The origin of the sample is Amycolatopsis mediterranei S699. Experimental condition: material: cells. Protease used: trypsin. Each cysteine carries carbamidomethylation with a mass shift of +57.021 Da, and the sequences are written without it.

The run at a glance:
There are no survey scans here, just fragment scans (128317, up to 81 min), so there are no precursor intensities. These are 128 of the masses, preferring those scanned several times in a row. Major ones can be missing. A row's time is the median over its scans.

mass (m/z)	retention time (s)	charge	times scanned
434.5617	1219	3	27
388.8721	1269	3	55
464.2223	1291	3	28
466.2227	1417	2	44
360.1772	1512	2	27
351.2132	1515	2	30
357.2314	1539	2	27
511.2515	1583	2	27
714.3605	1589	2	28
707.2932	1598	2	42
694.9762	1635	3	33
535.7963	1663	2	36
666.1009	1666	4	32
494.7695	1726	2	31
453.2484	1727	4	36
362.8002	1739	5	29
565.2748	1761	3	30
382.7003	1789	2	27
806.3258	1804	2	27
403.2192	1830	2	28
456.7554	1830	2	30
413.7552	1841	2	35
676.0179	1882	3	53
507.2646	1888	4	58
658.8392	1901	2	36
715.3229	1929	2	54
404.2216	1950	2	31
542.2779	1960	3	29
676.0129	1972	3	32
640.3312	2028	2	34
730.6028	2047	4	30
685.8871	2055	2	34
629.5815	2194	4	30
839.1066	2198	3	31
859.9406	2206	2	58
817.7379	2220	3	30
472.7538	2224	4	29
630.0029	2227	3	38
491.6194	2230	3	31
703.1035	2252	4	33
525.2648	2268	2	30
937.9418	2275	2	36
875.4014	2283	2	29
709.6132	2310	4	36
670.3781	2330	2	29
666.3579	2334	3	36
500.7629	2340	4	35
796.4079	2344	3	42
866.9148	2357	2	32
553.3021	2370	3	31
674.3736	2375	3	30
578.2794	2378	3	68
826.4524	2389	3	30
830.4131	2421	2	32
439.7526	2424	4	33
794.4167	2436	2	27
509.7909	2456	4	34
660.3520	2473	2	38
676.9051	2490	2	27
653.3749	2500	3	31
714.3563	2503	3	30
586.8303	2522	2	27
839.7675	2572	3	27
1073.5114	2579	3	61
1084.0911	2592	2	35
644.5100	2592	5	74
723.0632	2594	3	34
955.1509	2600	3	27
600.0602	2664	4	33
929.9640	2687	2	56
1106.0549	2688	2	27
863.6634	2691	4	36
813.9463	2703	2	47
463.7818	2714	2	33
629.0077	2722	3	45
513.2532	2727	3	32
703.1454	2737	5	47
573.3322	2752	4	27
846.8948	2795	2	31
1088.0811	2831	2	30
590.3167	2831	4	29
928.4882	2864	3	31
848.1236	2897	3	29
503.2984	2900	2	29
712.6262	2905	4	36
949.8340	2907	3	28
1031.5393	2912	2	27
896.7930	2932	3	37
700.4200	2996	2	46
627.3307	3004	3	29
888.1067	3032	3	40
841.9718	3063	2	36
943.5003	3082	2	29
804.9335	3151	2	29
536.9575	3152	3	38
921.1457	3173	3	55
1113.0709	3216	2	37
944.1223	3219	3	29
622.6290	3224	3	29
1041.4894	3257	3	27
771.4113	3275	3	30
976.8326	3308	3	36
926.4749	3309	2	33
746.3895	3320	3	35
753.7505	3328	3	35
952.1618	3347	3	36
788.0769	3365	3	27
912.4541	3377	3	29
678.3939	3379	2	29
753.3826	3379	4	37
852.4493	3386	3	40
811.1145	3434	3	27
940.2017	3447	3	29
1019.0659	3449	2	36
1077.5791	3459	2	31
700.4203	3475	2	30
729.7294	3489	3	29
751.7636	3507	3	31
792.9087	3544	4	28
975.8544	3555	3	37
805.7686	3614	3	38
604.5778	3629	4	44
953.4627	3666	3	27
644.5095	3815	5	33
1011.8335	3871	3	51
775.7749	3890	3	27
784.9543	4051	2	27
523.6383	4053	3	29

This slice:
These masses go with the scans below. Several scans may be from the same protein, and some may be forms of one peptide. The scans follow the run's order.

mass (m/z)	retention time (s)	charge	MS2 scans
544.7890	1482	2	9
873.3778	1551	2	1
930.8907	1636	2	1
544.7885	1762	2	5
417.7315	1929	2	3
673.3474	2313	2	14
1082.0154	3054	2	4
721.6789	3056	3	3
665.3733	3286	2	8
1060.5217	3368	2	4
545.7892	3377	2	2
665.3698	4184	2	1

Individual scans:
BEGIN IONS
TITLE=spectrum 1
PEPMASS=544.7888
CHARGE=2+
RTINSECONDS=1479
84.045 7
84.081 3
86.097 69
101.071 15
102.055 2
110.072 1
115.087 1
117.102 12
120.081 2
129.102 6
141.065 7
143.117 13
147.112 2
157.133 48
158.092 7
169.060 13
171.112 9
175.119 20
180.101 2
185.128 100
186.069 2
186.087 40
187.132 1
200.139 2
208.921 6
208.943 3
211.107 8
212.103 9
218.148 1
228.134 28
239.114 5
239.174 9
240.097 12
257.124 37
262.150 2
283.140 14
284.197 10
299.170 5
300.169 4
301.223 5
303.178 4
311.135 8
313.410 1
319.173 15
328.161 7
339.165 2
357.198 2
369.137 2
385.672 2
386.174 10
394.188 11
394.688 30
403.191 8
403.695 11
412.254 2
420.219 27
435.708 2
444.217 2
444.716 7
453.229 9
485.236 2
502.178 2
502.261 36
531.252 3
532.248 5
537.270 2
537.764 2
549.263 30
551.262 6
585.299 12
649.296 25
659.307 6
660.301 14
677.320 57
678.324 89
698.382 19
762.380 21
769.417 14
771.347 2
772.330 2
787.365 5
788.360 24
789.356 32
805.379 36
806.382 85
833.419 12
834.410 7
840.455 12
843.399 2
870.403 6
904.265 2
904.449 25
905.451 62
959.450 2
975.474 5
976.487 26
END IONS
Top candidate: LAVQQETGSR
Conf.: near certain
Could also be: none in contention
From: SpoIIIJ-associated protein (RAM_48010, A0A9R0PGQ1)
Fragment matches: {"y1+": 175.119, "y2+": 262.150, "y3+": 319.173, "y4+": 420.219, "y5+": 549.263, "y6+": 677.320, "y6++": 339.165, "y7+": 805.379, "y7++": 403.191, "y8+": 904.449, "b2+": 185.128, "b3+": 284.197, "b4+": 412.254, "y1-NH3+": 158.092, "y5-H2O+": 531.252, "y6-H2O+": 659.307, "y7-H2O+": 787.365, "y7-NH3+": 788.360, "y7-H2O++": 394.188, "y8-NH3++": 444.217, "a2+": 157.133, "int AVQ": 299.170, "int VQQE": 485.236, "immonium E-H2O": 84.045, "immonium L/I": 86.097, "immonium Q": 101.071, "immonium E": 102.055}

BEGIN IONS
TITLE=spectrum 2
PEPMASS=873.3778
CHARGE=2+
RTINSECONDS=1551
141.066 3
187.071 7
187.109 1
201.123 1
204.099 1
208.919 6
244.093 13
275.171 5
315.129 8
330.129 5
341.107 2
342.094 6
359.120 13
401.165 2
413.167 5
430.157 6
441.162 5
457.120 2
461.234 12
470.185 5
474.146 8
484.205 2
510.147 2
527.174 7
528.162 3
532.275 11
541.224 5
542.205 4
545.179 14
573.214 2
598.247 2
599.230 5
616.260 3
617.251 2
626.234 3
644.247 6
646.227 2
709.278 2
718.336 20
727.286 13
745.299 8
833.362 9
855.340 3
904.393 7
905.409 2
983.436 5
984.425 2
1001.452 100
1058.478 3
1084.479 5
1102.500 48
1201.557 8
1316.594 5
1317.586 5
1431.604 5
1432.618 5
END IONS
Top candidate: ADQDDVTPADGEAGEQK
Conf.: near certain
Could also be: none in contention
From: SpoIIIJ-associated protein (RAM_48010, A0A9R0PGQ1)
Fragment matches: {"y2+": 275.171, "y4+": 461.234, "y5+": 532.275, "y7+": 718.336, "y8+": 833.362, "y9+": 904.393, "y10+": 1001.452, "y11+": 1102.500, "y12+": 1201.557, "y13+": 1316.594, "b2+": 187.071, "b3+": 315.129, "b4+": 430.157, "b5+": 545.179, "b6+": 644.247, "b7+": 745.299, "y10-H2O+": 983.436, "y10-NH3+": 984.425, "y11-H2O+": 1084.479, "b5-H2O+": 527.174, "b5-NH3+": 528.162, "b7-H2O+": 727.286, "a6+": 616.260, "int VT": 201.123, "int DQ": 244.093, "int DDV": 330.129, "int DQD": 359.120, "int PADGE": 470.185, "int DQDD": 474.146, "int PADGEA": 541.224}

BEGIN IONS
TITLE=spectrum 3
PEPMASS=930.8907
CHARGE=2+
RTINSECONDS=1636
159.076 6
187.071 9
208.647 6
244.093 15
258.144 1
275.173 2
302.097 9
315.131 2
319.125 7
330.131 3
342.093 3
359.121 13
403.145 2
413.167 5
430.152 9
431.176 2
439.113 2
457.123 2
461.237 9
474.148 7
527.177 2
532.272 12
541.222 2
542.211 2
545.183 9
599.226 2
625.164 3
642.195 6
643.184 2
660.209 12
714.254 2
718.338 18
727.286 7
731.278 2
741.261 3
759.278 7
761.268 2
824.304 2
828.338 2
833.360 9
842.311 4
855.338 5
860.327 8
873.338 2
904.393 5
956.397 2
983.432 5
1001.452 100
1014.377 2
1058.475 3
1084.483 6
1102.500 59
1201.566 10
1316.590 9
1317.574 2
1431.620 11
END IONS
Against scan 2, this peptide measures about 115.03 Da heavier. Shared peaks include scan 2's y5+, y7+, y8+, y9+, y10+, y11+, y12+ and y13+. Moved by the same mass: scan 2's b2+ to 302.097 (b3+ here), b3+ to 430.152 (b4+ here), b4+ to 545.183 (b5+ here), b5+ to 660.209 (b6+ here), b6+ to 759.278 (b7+ here).
Top candidate: DADQDDVTPADGEAGEQK
Conf.: near certain
Could also be: none in contention
From: SpoIIIJ-associated protein (RAM_48010, A0A9R0PGQ1)
Fragment matches: {"y2+": 275.173, "y4+": 461.237, "y5+": 532.272, "y7+": 718.338, "y8+": 833.360, "y9+": 904.393, "y10+": 1001.452, "y11+": 1102.500, "y12+": 1201.566, "y13+": 1316.590, "y14+": 1431.620, "b2+": 187.071, "b3+": 302.097, "b4+": 430.152, "b5+": 545.183, "b6+": 660.209, "b7+": 759.278, "b8+": 860.327, "y2-NH3+": 258.144, "y10-H2O+": 983.432, "y11-H2O+": 1084.483, "b5-H2O+": 527.177, "b6-H2O+": 642.195, "b6-NH3+": 643.184, "b7-H2O+": 741.261, "b8-H2O+": 842.311, "a2+": 159.076, "a7+": 731.278, "int DQ": 244.093, "int ADQ": 315.131, "int DDV": 330.131, "int DQD": 359.121, "int DDVT": 431.176, "int DQDD": 474.148, "int PADGEA": 541.222}

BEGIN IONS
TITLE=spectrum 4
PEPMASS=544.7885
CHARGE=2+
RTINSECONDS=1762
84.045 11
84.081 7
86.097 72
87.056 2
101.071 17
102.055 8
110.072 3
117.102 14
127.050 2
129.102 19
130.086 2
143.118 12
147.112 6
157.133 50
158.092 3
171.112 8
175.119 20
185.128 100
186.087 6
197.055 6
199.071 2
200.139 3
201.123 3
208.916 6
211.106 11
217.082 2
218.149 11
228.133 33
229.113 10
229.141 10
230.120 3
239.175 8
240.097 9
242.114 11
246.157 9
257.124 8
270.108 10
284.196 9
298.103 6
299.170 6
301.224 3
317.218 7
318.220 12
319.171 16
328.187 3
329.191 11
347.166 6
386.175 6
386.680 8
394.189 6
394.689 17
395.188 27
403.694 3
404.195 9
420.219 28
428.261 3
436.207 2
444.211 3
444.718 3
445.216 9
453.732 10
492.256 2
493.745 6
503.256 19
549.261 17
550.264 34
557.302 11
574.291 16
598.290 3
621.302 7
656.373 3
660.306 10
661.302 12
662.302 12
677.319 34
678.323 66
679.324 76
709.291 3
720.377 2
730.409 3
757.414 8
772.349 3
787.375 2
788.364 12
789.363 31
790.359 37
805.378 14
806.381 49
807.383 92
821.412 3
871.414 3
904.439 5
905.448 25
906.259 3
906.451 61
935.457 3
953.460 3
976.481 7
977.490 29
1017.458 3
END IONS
Same precursor as scan 1, but 5 min later. Recurring here: scan 1's b3+, y1+, y3+, y4+, y5+, y6+, y7+ and y8+.
Top candidate: LAVQQETGSR
Conf.: near certain
Could also be: none in contention
From: SpoIIIJ-associated protein (RAM_48010, A0A9R0PGQ1)
Fragment matches: {"y1+": 175.119, "y3+": 319.171, "y4+": 420.219, "y5+": 549.261, "y6+": 677.319, "y7+": 805.378, "y8+": 904.439, "b2+": 185.128, "b3+": 284.196, "y1-NH3+": 158.092, "y7-H2O++": 394.189, "y8-NH3++": 444.211, "a2+": 157.133, "int AVQ": 299.170, "immonium E-H2O": 84.045, "immonium L/I": 86.097, "immonium Q": 101.071, "immonium E": 102.055}

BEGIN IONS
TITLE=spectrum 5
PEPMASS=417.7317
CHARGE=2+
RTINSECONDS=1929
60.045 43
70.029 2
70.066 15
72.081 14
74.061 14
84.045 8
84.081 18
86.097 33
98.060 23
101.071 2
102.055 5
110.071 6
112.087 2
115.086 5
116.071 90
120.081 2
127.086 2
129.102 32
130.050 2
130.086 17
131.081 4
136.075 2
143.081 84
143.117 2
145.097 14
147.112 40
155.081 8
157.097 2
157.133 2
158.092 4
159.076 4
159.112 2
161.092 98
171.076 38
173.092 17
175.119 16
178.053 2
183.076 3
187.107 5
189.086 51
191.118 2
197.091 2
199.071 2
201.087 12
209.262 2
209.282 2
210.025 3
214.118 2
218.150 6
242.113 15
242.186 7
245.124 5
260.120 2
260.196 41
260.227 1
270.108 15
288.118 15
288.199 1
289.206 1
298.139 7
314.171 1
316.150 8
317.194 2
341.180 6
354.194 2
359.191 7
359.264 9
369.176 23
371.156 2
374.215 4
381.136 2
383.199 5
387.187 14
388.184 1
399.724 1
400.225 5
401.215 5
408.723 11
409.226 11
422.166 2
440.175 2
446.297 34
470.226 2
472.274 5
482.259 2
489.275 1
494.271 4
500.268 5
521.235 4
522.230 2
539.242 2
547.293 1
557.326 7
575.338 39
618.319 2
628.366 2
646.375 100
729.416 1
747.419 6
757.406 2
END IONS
Top candidate: STAESVLK
Conf.: near certain
Could also be: none in contention
From: SpoIIIJ-associated protein (RAM_48010, A0A9R0PGQ1)
Fragment matches: {"y1+": 147.112, "y2+": 260.196, "y3+": 359.264, "y4+": 446.297, "y5+": 575.338, "y6+": 646.375, "y7+": 747.419, "y7++": 374.215, "b2+": 189.086, "b3+": 260.120, "y1-H2O+": 129.102, "y1-NH3+": 130.086, "y2-H2O+": 242.186, "y5-H2O+": 557.326, "y6-H2O+": 628.366, "y7-H2O+": 729.416, "b2-H2O+": 171.076, "b3-H2O+": 242.113, "b4-H2O+": 371.156, "a1+": 60.045, "a2+": 161.092, "p-H2O++": 408.723, "int TA-CO": 145.097, "int TA-H2O": 155.081, "int SV-CO": 159.112, "int TA": 173.092, "int AE-H2O": 183.076, "int SV": 187.107, "int AE": 201.087, "int AES-H2O": 270.108, "int AES": 288.118, "int ESV-H2O": 298.139, "int ESV": 316.150, "int AESV": 387.187, "immonium V": 72.081, "immonium T": 74.061, "immonium E-H2O": 84.045, "immonium K-NH3": 84.081, "immonium L/I": 86.097, "immonium E": 102.055, "p-H2O++ isotope": 409.226}

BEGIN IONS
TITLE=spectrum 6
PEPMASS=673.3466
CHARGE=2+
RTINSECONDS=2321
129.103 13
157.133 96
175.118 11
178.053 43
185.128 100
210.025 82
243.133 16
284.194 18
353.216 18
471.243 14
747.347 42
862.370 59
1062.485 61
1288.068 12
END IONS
Top candidate: AIVSIDGGEDLEK
Conf.: very likely
Could also be: none in contention
From: SpoIIIJ-associated protein (RAM_48010, A0A9R0PGQ1)
Fragment matches: {"y7+": 747.347, "y8+": 862.370, "y10+": 1062.485, "b2+": 185.128, "b3+": 284.194, "b4-H2O+": 353.216, "a2+": 157.133, "int LE": 243.133}

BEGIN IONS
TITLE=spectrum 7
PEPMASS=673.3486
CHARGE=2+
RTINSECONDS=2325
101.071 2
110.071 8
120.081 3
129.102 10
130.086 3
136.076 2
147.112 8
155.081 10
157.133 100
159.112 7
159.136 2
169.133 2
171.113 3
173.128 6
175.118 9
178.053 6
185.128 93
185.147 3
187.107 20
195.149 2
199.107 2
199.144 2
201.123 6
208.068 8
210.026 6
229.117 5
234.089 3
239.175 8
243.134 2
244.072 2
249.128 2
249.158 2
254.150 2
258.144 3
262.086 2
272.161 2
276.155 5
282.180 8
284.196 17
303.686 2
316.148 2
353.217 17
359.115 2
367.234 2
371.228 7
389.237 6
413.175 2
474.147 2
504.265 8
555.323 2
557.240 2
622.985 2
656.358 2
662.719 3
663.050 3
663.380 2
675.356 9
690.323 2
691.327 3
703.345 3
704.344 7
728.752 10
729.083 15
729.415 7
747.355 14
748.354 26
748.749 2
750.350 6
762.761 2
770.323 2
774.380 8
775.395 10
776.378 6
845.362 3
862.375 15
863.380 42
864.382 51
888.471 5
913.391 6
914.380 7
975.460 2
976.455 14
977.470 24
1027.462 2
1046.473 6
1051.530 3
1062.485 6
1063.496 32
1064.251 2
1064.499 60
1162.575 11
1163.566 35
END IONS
The same precursor as scan 6 and at about the same time. Recurring here: scan 6's b2+, b3+, y7+, y8+ and y10+.
Top candidate: AIVSIDGGEDLEK
Conf.: near certain
Could also be: none in contention
From: SpoIIIJ-associated protein (RAM_48010, A0A9R0PGQ1)
Fragment matches: {"y1+": 147.112, "y2+": 276.155, "y3+": 389.237, "y4+": 504.265, "y6+": 690.323, "y7+": 747.355, "y8+": 862.375, "y9+": 975.460, "y10+": 1062.485, "b2+": 185.128, "b3+": 284.196, "b4+": 371.228, "b7+": 656.358, "y1-H2O+": 129.102, "y1-NH3+": 130.086, "y2-H2O+": 258.144, "y8-NH3+": 845.362, "b4-H2O+": 353.217, "a2+": 157.133, "int SID": 316.148}

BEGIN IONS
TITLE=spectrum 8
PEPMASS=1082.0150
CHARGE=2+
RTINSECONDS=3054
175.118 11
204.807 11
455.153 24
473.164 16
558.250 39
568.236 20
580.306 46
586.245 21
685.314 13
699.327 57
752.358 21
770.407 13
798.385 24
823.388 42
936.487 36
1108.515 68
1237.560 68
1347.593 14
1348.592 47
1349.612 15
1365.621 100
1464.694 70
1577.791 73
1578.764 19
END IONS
Top candidate: AGGGDDILVQEGDIAGDYLER
Conf.: near certain
Could also be: none in contention
From: SpoIIIJ-associated protein (RAM_48010, A0A9R0PGQ1)
Fragment matches: {"y1+": 175.118, "y4+": 580.306, "y6+": 752.358, "y7+": 823.388, "y8+": 936.487, "y10+": 1108.515, "y11+": 1237.560, "y12+": 1365.621, "y13+": 1464.694, "y14+": 1577.791, "b6+": 473.164, "b7+": 586.245, "b8+": 699.327, "b9+": 798.385, "y12-H2O+": 1347.593, "y12-NH3+": 1348.592, "b6-H2O+": 455.153, "b7-H2O+": 568.236, "a7+": 558.250}

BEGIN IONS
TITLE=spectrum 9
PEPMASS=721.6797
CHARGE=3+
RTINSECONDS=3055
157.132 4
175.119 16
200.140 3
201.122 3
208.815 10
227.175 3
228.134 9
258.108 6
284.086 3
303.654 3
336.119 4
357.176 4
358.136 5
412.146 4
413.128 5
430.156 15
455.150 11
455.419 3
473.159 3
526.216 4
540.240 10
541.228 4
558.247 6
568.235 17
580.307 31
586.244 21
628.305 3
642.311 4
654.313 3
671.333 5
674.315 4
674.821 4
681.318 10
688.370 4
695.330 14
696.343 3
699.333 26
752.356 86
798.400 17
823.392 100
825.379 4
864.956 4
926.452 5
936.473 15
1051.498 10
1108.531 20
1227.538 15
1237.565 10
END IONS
Same neutral mass as scan 8, in a different charge state and at about the same time. Shared peaks include that scan's b9+, y1+, y4+, y6+, y7+, y8+, y10+ and y11+.
Top candidate: AGGGDDILVQEGDIAGDYLER
Conf.: near certain
Could also be: none in contention
From: SpoIIIJ-associated protein (RAM_48010, A0A9R0PGQ1)
Fragment matches: {"y1+": 175.119, "y4+": 580.307, "y5+": 695.330, "y6+": 752.356, "y7+": 823.392, "y8+": 936.473, "y9+": 1051.498, "y10+": 1108.531, "y11+": 1237.565, "b5+": 358.136, "b6+": 473.159, "b7+": 586.244, "b8+": 699.333, "b9+": 798.400, "b10+": 926.452, "b13+": 1227.538, "y12-H2O++": 674.315, "b6-H2O+": 455.150, "b7-H2O+": 568.235, "b8-H2O+": 681.318, "a7+": 558.247, "a8+": 671.333, "int VQ-CO": 200.140, "int IL": 227.175, "int VQ": 228.134, "int QE": 258.108, "int GDY": 336.119, "int VQE": 357.176, "int QEGD": 430.156, "y12-H2O++ isotope": 674.821}

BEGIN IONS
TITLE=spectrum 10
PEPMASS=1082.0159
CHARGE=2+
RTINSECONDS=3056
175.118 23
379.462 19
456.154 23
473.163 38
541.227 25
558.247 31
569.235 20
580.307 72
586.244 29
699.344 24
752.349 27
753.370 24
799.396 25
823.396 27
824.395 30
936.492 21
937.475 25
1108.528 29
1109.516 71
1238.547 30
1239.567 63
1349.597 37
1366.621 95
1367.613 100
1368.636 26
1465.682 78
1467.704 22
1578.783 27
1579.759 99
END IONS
The same neutral mass as scan 9, at another charge and at about the same time. The peaks in common include scan 9's b7+, b8+, y1+, y4+, y6+, y7+, y8+ and y10+.
Top candidate: AGGGDDILVQEGDIAGDYLER
Conf.: very likely
Could also be: none in contention
From: SpoIIIJ-associated protein (RAM_48010, A0A9R0PGQ1)
Fragment matches: {"y1+": 175.118, "y4+": 580.307, "y6+": 752.349, "y7+": 823.396, "y8+": 936.492, "y10+": 1108.528, "b6+": 473.163, "b7+": 586.244, "b8+": 699.344}

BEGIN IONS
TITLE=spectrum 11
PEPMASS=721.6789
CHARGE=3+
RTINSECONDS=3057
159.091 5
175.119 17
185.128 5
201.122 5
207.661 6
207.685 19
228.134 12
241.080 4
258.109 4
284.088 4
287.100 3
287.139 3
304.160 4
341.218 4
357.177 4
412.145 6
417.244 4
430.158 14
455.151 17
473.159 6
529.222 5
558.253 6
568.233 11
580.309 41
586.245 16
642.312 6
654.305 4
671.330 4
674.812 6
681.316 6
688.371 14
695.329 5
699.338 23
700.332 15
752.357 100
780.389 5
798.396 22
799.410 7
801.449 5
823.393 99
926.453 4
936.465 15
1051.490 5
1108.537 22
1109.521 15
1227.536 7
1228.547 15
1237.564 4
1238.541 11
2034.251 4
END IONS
Same neutral mass as scan 8, in a different charge state and at about the same time. Recurring here: that scan's b9+, y1+, y4+, y6+, y7+, y8+, y10+ and y11+.
Top candidate: AGGGDDILVQEGDIAGDYLER
Conf.: near certain
Could also be: none in contention
From: SpoIIIJ-associated protein (RAM_48010, A0A9R0PGQ1)
Fragment matches: {"y1+": 175.119, "y2+": 304.160, "y3+": 417.244, "y4+": 580.309, "y5+": 695.329, "y6+": 752.357, "y7+": 823.393, "y8+": 936.465, "y9+": 1051.490, "y10+": 1108.537, "y11+": 1237.564, "b6+": 473.159, "b7+": 586.245, "b8+": 699.338, "b9+": 798.396, "b10+": 926.453, "b13+": 1227.536, "y2-NH3+": 287.139, "y12-NH3++": 674.812, "b6-H2O+": 455.151, "b7-H2O+": 568.233, "b8-H2O+": 681.316, "b9-H2O+": 780.389, "a7+": 558.253, "a8+": 671.330, "int IA": 185.128, "int VQ": 228.134, "int QE": 258.109, "int GGGD": 287.100, "int LVQ": 341.218, "int VQE": 357.177, "int QEGD": 430.158}

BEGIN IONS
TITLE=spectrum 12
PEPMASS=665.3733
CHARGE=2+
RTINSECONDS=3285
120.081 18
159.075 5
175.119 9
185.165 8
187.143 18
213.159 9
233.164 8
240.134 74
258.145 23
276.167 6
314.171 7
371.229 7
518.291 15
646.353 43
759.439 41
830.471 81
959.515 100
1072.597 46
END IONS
Top candidate: GTVLEALQELTR
Conf.: near certain
Could also be: none in contention
From: SpoIIIJ-associated protein (RAM_48010, A0A9R0PGQ1)
Fragment matches: {"y1+": 175.119, "y2+": 276.167, "y4+": 518.291, "y5+": 646.353, "y6+": 759.439, "y7+": 830.471, "y8+": 959.515, "y9+": 1072.597, "b2+": 159.075, "b3+": 258.145, "b4+": 371.229, "b3-H2O+": 240.134, "int VL-CO": 185.165, "int VL": 213.159, "int LEA": 314.171}

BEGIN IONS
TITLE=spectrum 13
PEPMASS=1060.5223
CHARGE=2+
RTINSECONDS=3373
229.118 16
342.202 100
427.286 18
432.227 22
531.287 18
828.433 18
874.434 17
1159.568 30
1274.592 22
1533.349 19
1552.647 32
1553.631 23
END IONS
Top candidate: LLDLLDYDGDIDLDVEAGR
Conf.: very likely
Could also be: none in contention
From: SpoIIIJ-associated protein (RAM_48010, A0A9R0PGQ1)
Fragment matches: {"y4+": 432.227, "y5+": 531.287, "y8+": 874.434, "y11+": 1159.568, "y12+": 1274.592, "y14+": 1552.647, "b3+": 342.202, "int LD": 229.118}

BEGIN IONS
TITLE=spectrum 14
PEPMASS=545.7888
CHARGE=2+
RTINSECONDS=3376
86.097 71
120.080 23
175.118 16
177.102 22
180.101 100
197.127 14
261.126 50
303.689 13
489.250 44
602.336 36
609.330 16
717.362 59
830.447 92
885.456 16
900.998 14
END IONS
Top candidate: LM(+15.99)LDIAGWR
Conf.: near certain
Could also be: none in contention
From: SpoIIIJ-associated protein (RAM_48010, A0A9R0PGQ1)
Fragment matches: {"y1+": 175.118, "y4+": 489.250, "y5+": 602.336, "y6+": 717.362, "y7+": 830.447, "b2+": 261.126, "b2-CH4SO+": 197.127, "immonium L/I": 86.097}

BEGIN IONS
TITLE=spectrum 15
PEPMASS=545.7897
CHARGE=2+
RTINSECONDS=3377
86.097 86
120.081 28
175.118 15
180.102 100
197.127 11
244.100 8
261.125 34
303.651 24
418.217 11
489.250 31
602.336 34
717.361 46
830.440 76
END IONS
Same precursor as scan 14 and at about the same time. The peaks in common include that scan's b2+, y1+, y4+, y5+, y6+ and y7+.
Top candidate: LM(+15.99)LDIAGWR
Conf.: near certain
Could also be: none in contention
From: SpoIIIJ-associated protein (RAM_48010, A0A9R0PGQ1)
Fragment matches: {"y1+": 175.118, "y3+": 418.217, "y4+": 489.250, "y5+": 602.336, "y6+": 717.361, "y7+": 830.440, "b2+": 261.125, "b2-CH4SO+": 197.127, "immonium L/I": 86.097}

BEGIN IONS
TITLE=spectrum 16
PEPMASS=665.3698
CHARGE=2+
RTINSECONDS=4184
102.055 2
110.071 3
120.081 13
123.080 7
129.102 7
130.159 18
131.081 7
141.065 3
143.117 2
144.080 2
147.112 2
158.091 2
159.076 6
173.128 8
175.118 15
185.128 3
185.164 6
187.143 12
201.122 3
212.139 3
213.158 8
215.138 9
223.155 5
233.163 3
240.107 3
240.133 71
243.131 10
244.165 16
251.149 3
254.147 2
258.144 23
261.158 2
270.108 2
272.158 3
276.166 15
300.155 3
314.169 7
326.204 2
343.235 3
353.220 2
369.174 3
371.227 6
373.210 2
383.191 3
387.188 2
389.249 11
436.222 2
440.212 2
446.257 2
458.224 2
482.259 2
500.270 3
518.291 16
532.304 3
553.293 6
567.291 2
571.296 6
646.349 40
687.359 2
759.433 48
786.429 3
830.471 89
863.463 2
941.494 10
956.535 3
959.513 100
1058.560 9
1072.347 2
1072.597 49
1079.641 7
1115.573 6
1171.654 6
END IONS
Same precursor as scan 12, but 15 min later. Shared peaks include that scan's y1+, y2+, y4+, y5+, y6+, y7+, y8+ and y9+.
Top candidate: GTVLEALQELTR
Conf.: near certain
Could also be: none in contention
From: SpoIIIJ-associated protein (RAM_48010, A0A9R0PGQ1)
Fragment matches: {"y1+": 175.118, "y2+": 276.166, "y3+": 389.249, "y4+": 518.291, "y5+": 646.349, "y6+": 759.433, "y7+": 830.471, "y8+": 959.513, "y9+": 1072.597, "y10+": 1171.654, "b2+": 159.076, "b3+": 258.144, "b4+": 371.227, "b5+": 500.270, "b9+": 941.494, "y1-NH3+": 158.091, "b2-H2O+": 141.065, "b3-H2O+": 240.133, "b4-H2O+": 353.220, "b5-H2O+": 482.259, "b6-H2O+": 553.293, "a2+": 131.081, "a4+": 343.235, "int TV-CO": 173.128, "int AL": 185.128, "int VL-CO": 185.164, "int LT-CO": 187.143, "int TV": 201.122, "int VL": 213.158, "int LT": 215.138, "int LE": 243.131, "int LEA": 314.169, "immonium E": 102.055}

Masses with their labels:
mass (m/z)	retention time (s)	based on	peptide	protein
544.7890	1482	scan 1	LAVQQETGSR	SpoIIIJ-associated protein (A0A9R0PGQ1)
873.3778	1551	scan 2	ADQDDVTPADGEAGEQK	SpoIIIJ-associated protein (A0A9R0PGQ1)
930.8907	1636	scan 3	DADQDDVTPADGEAGEQK	SpoIIIJ-associated protein (A0A9R0PGQ1)
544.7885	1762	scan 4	LAVQQETGSR	SpoIIIJ-associated protein (A0A9R0PGQ1)
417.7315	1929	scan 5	STAESVLK	SpoIIIJ-associated protein (A0A9R0PGQ1)
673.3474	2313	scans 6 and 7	AIVSIDGGEDLEK	SpoIIIJ-associated protein (A0A9R0PGQ1)
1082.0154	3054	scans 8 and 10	AGGGDDILVQEGDIAGDYLER	SpoIIIJ-associated protein (A0A9R0PGQ1)
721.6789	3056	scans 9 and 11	AGGGDDILVQEGDIAGDYLER	SpoIIIJ-associated protein (A0A9R0PGQ1)
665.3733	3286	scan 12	GTVLEALQELTR	SpoIIIJ-associated protein (A0A9R0PGQ1)
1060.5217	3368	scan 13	LLDLLDYDGDIDLDVEAGR	SpoIIIJ-associated protein (A0A9R0PGQ1)
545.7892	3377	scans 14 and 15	LM(+15.99)LDIAGWR	SpoIIIJ-associated protein (A0A9R0PGQ1)
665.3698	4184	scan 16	GTVLEALQELTR	SpoIIIJ-associated protein (A0A9R0PGQ1)

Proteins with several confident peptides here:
- Scans 1, 2, 3, 4, 5, 6, 7, 8, 9, 10, 11, 12, 13, 14, 15 and 16: 9 peptides of SpoIIIJ-associated protein (RAM_48010, A0A9R0PGQ1). These scans cover residues 9-79, 85-106, 109-117 and 130-137 of its 184 residues.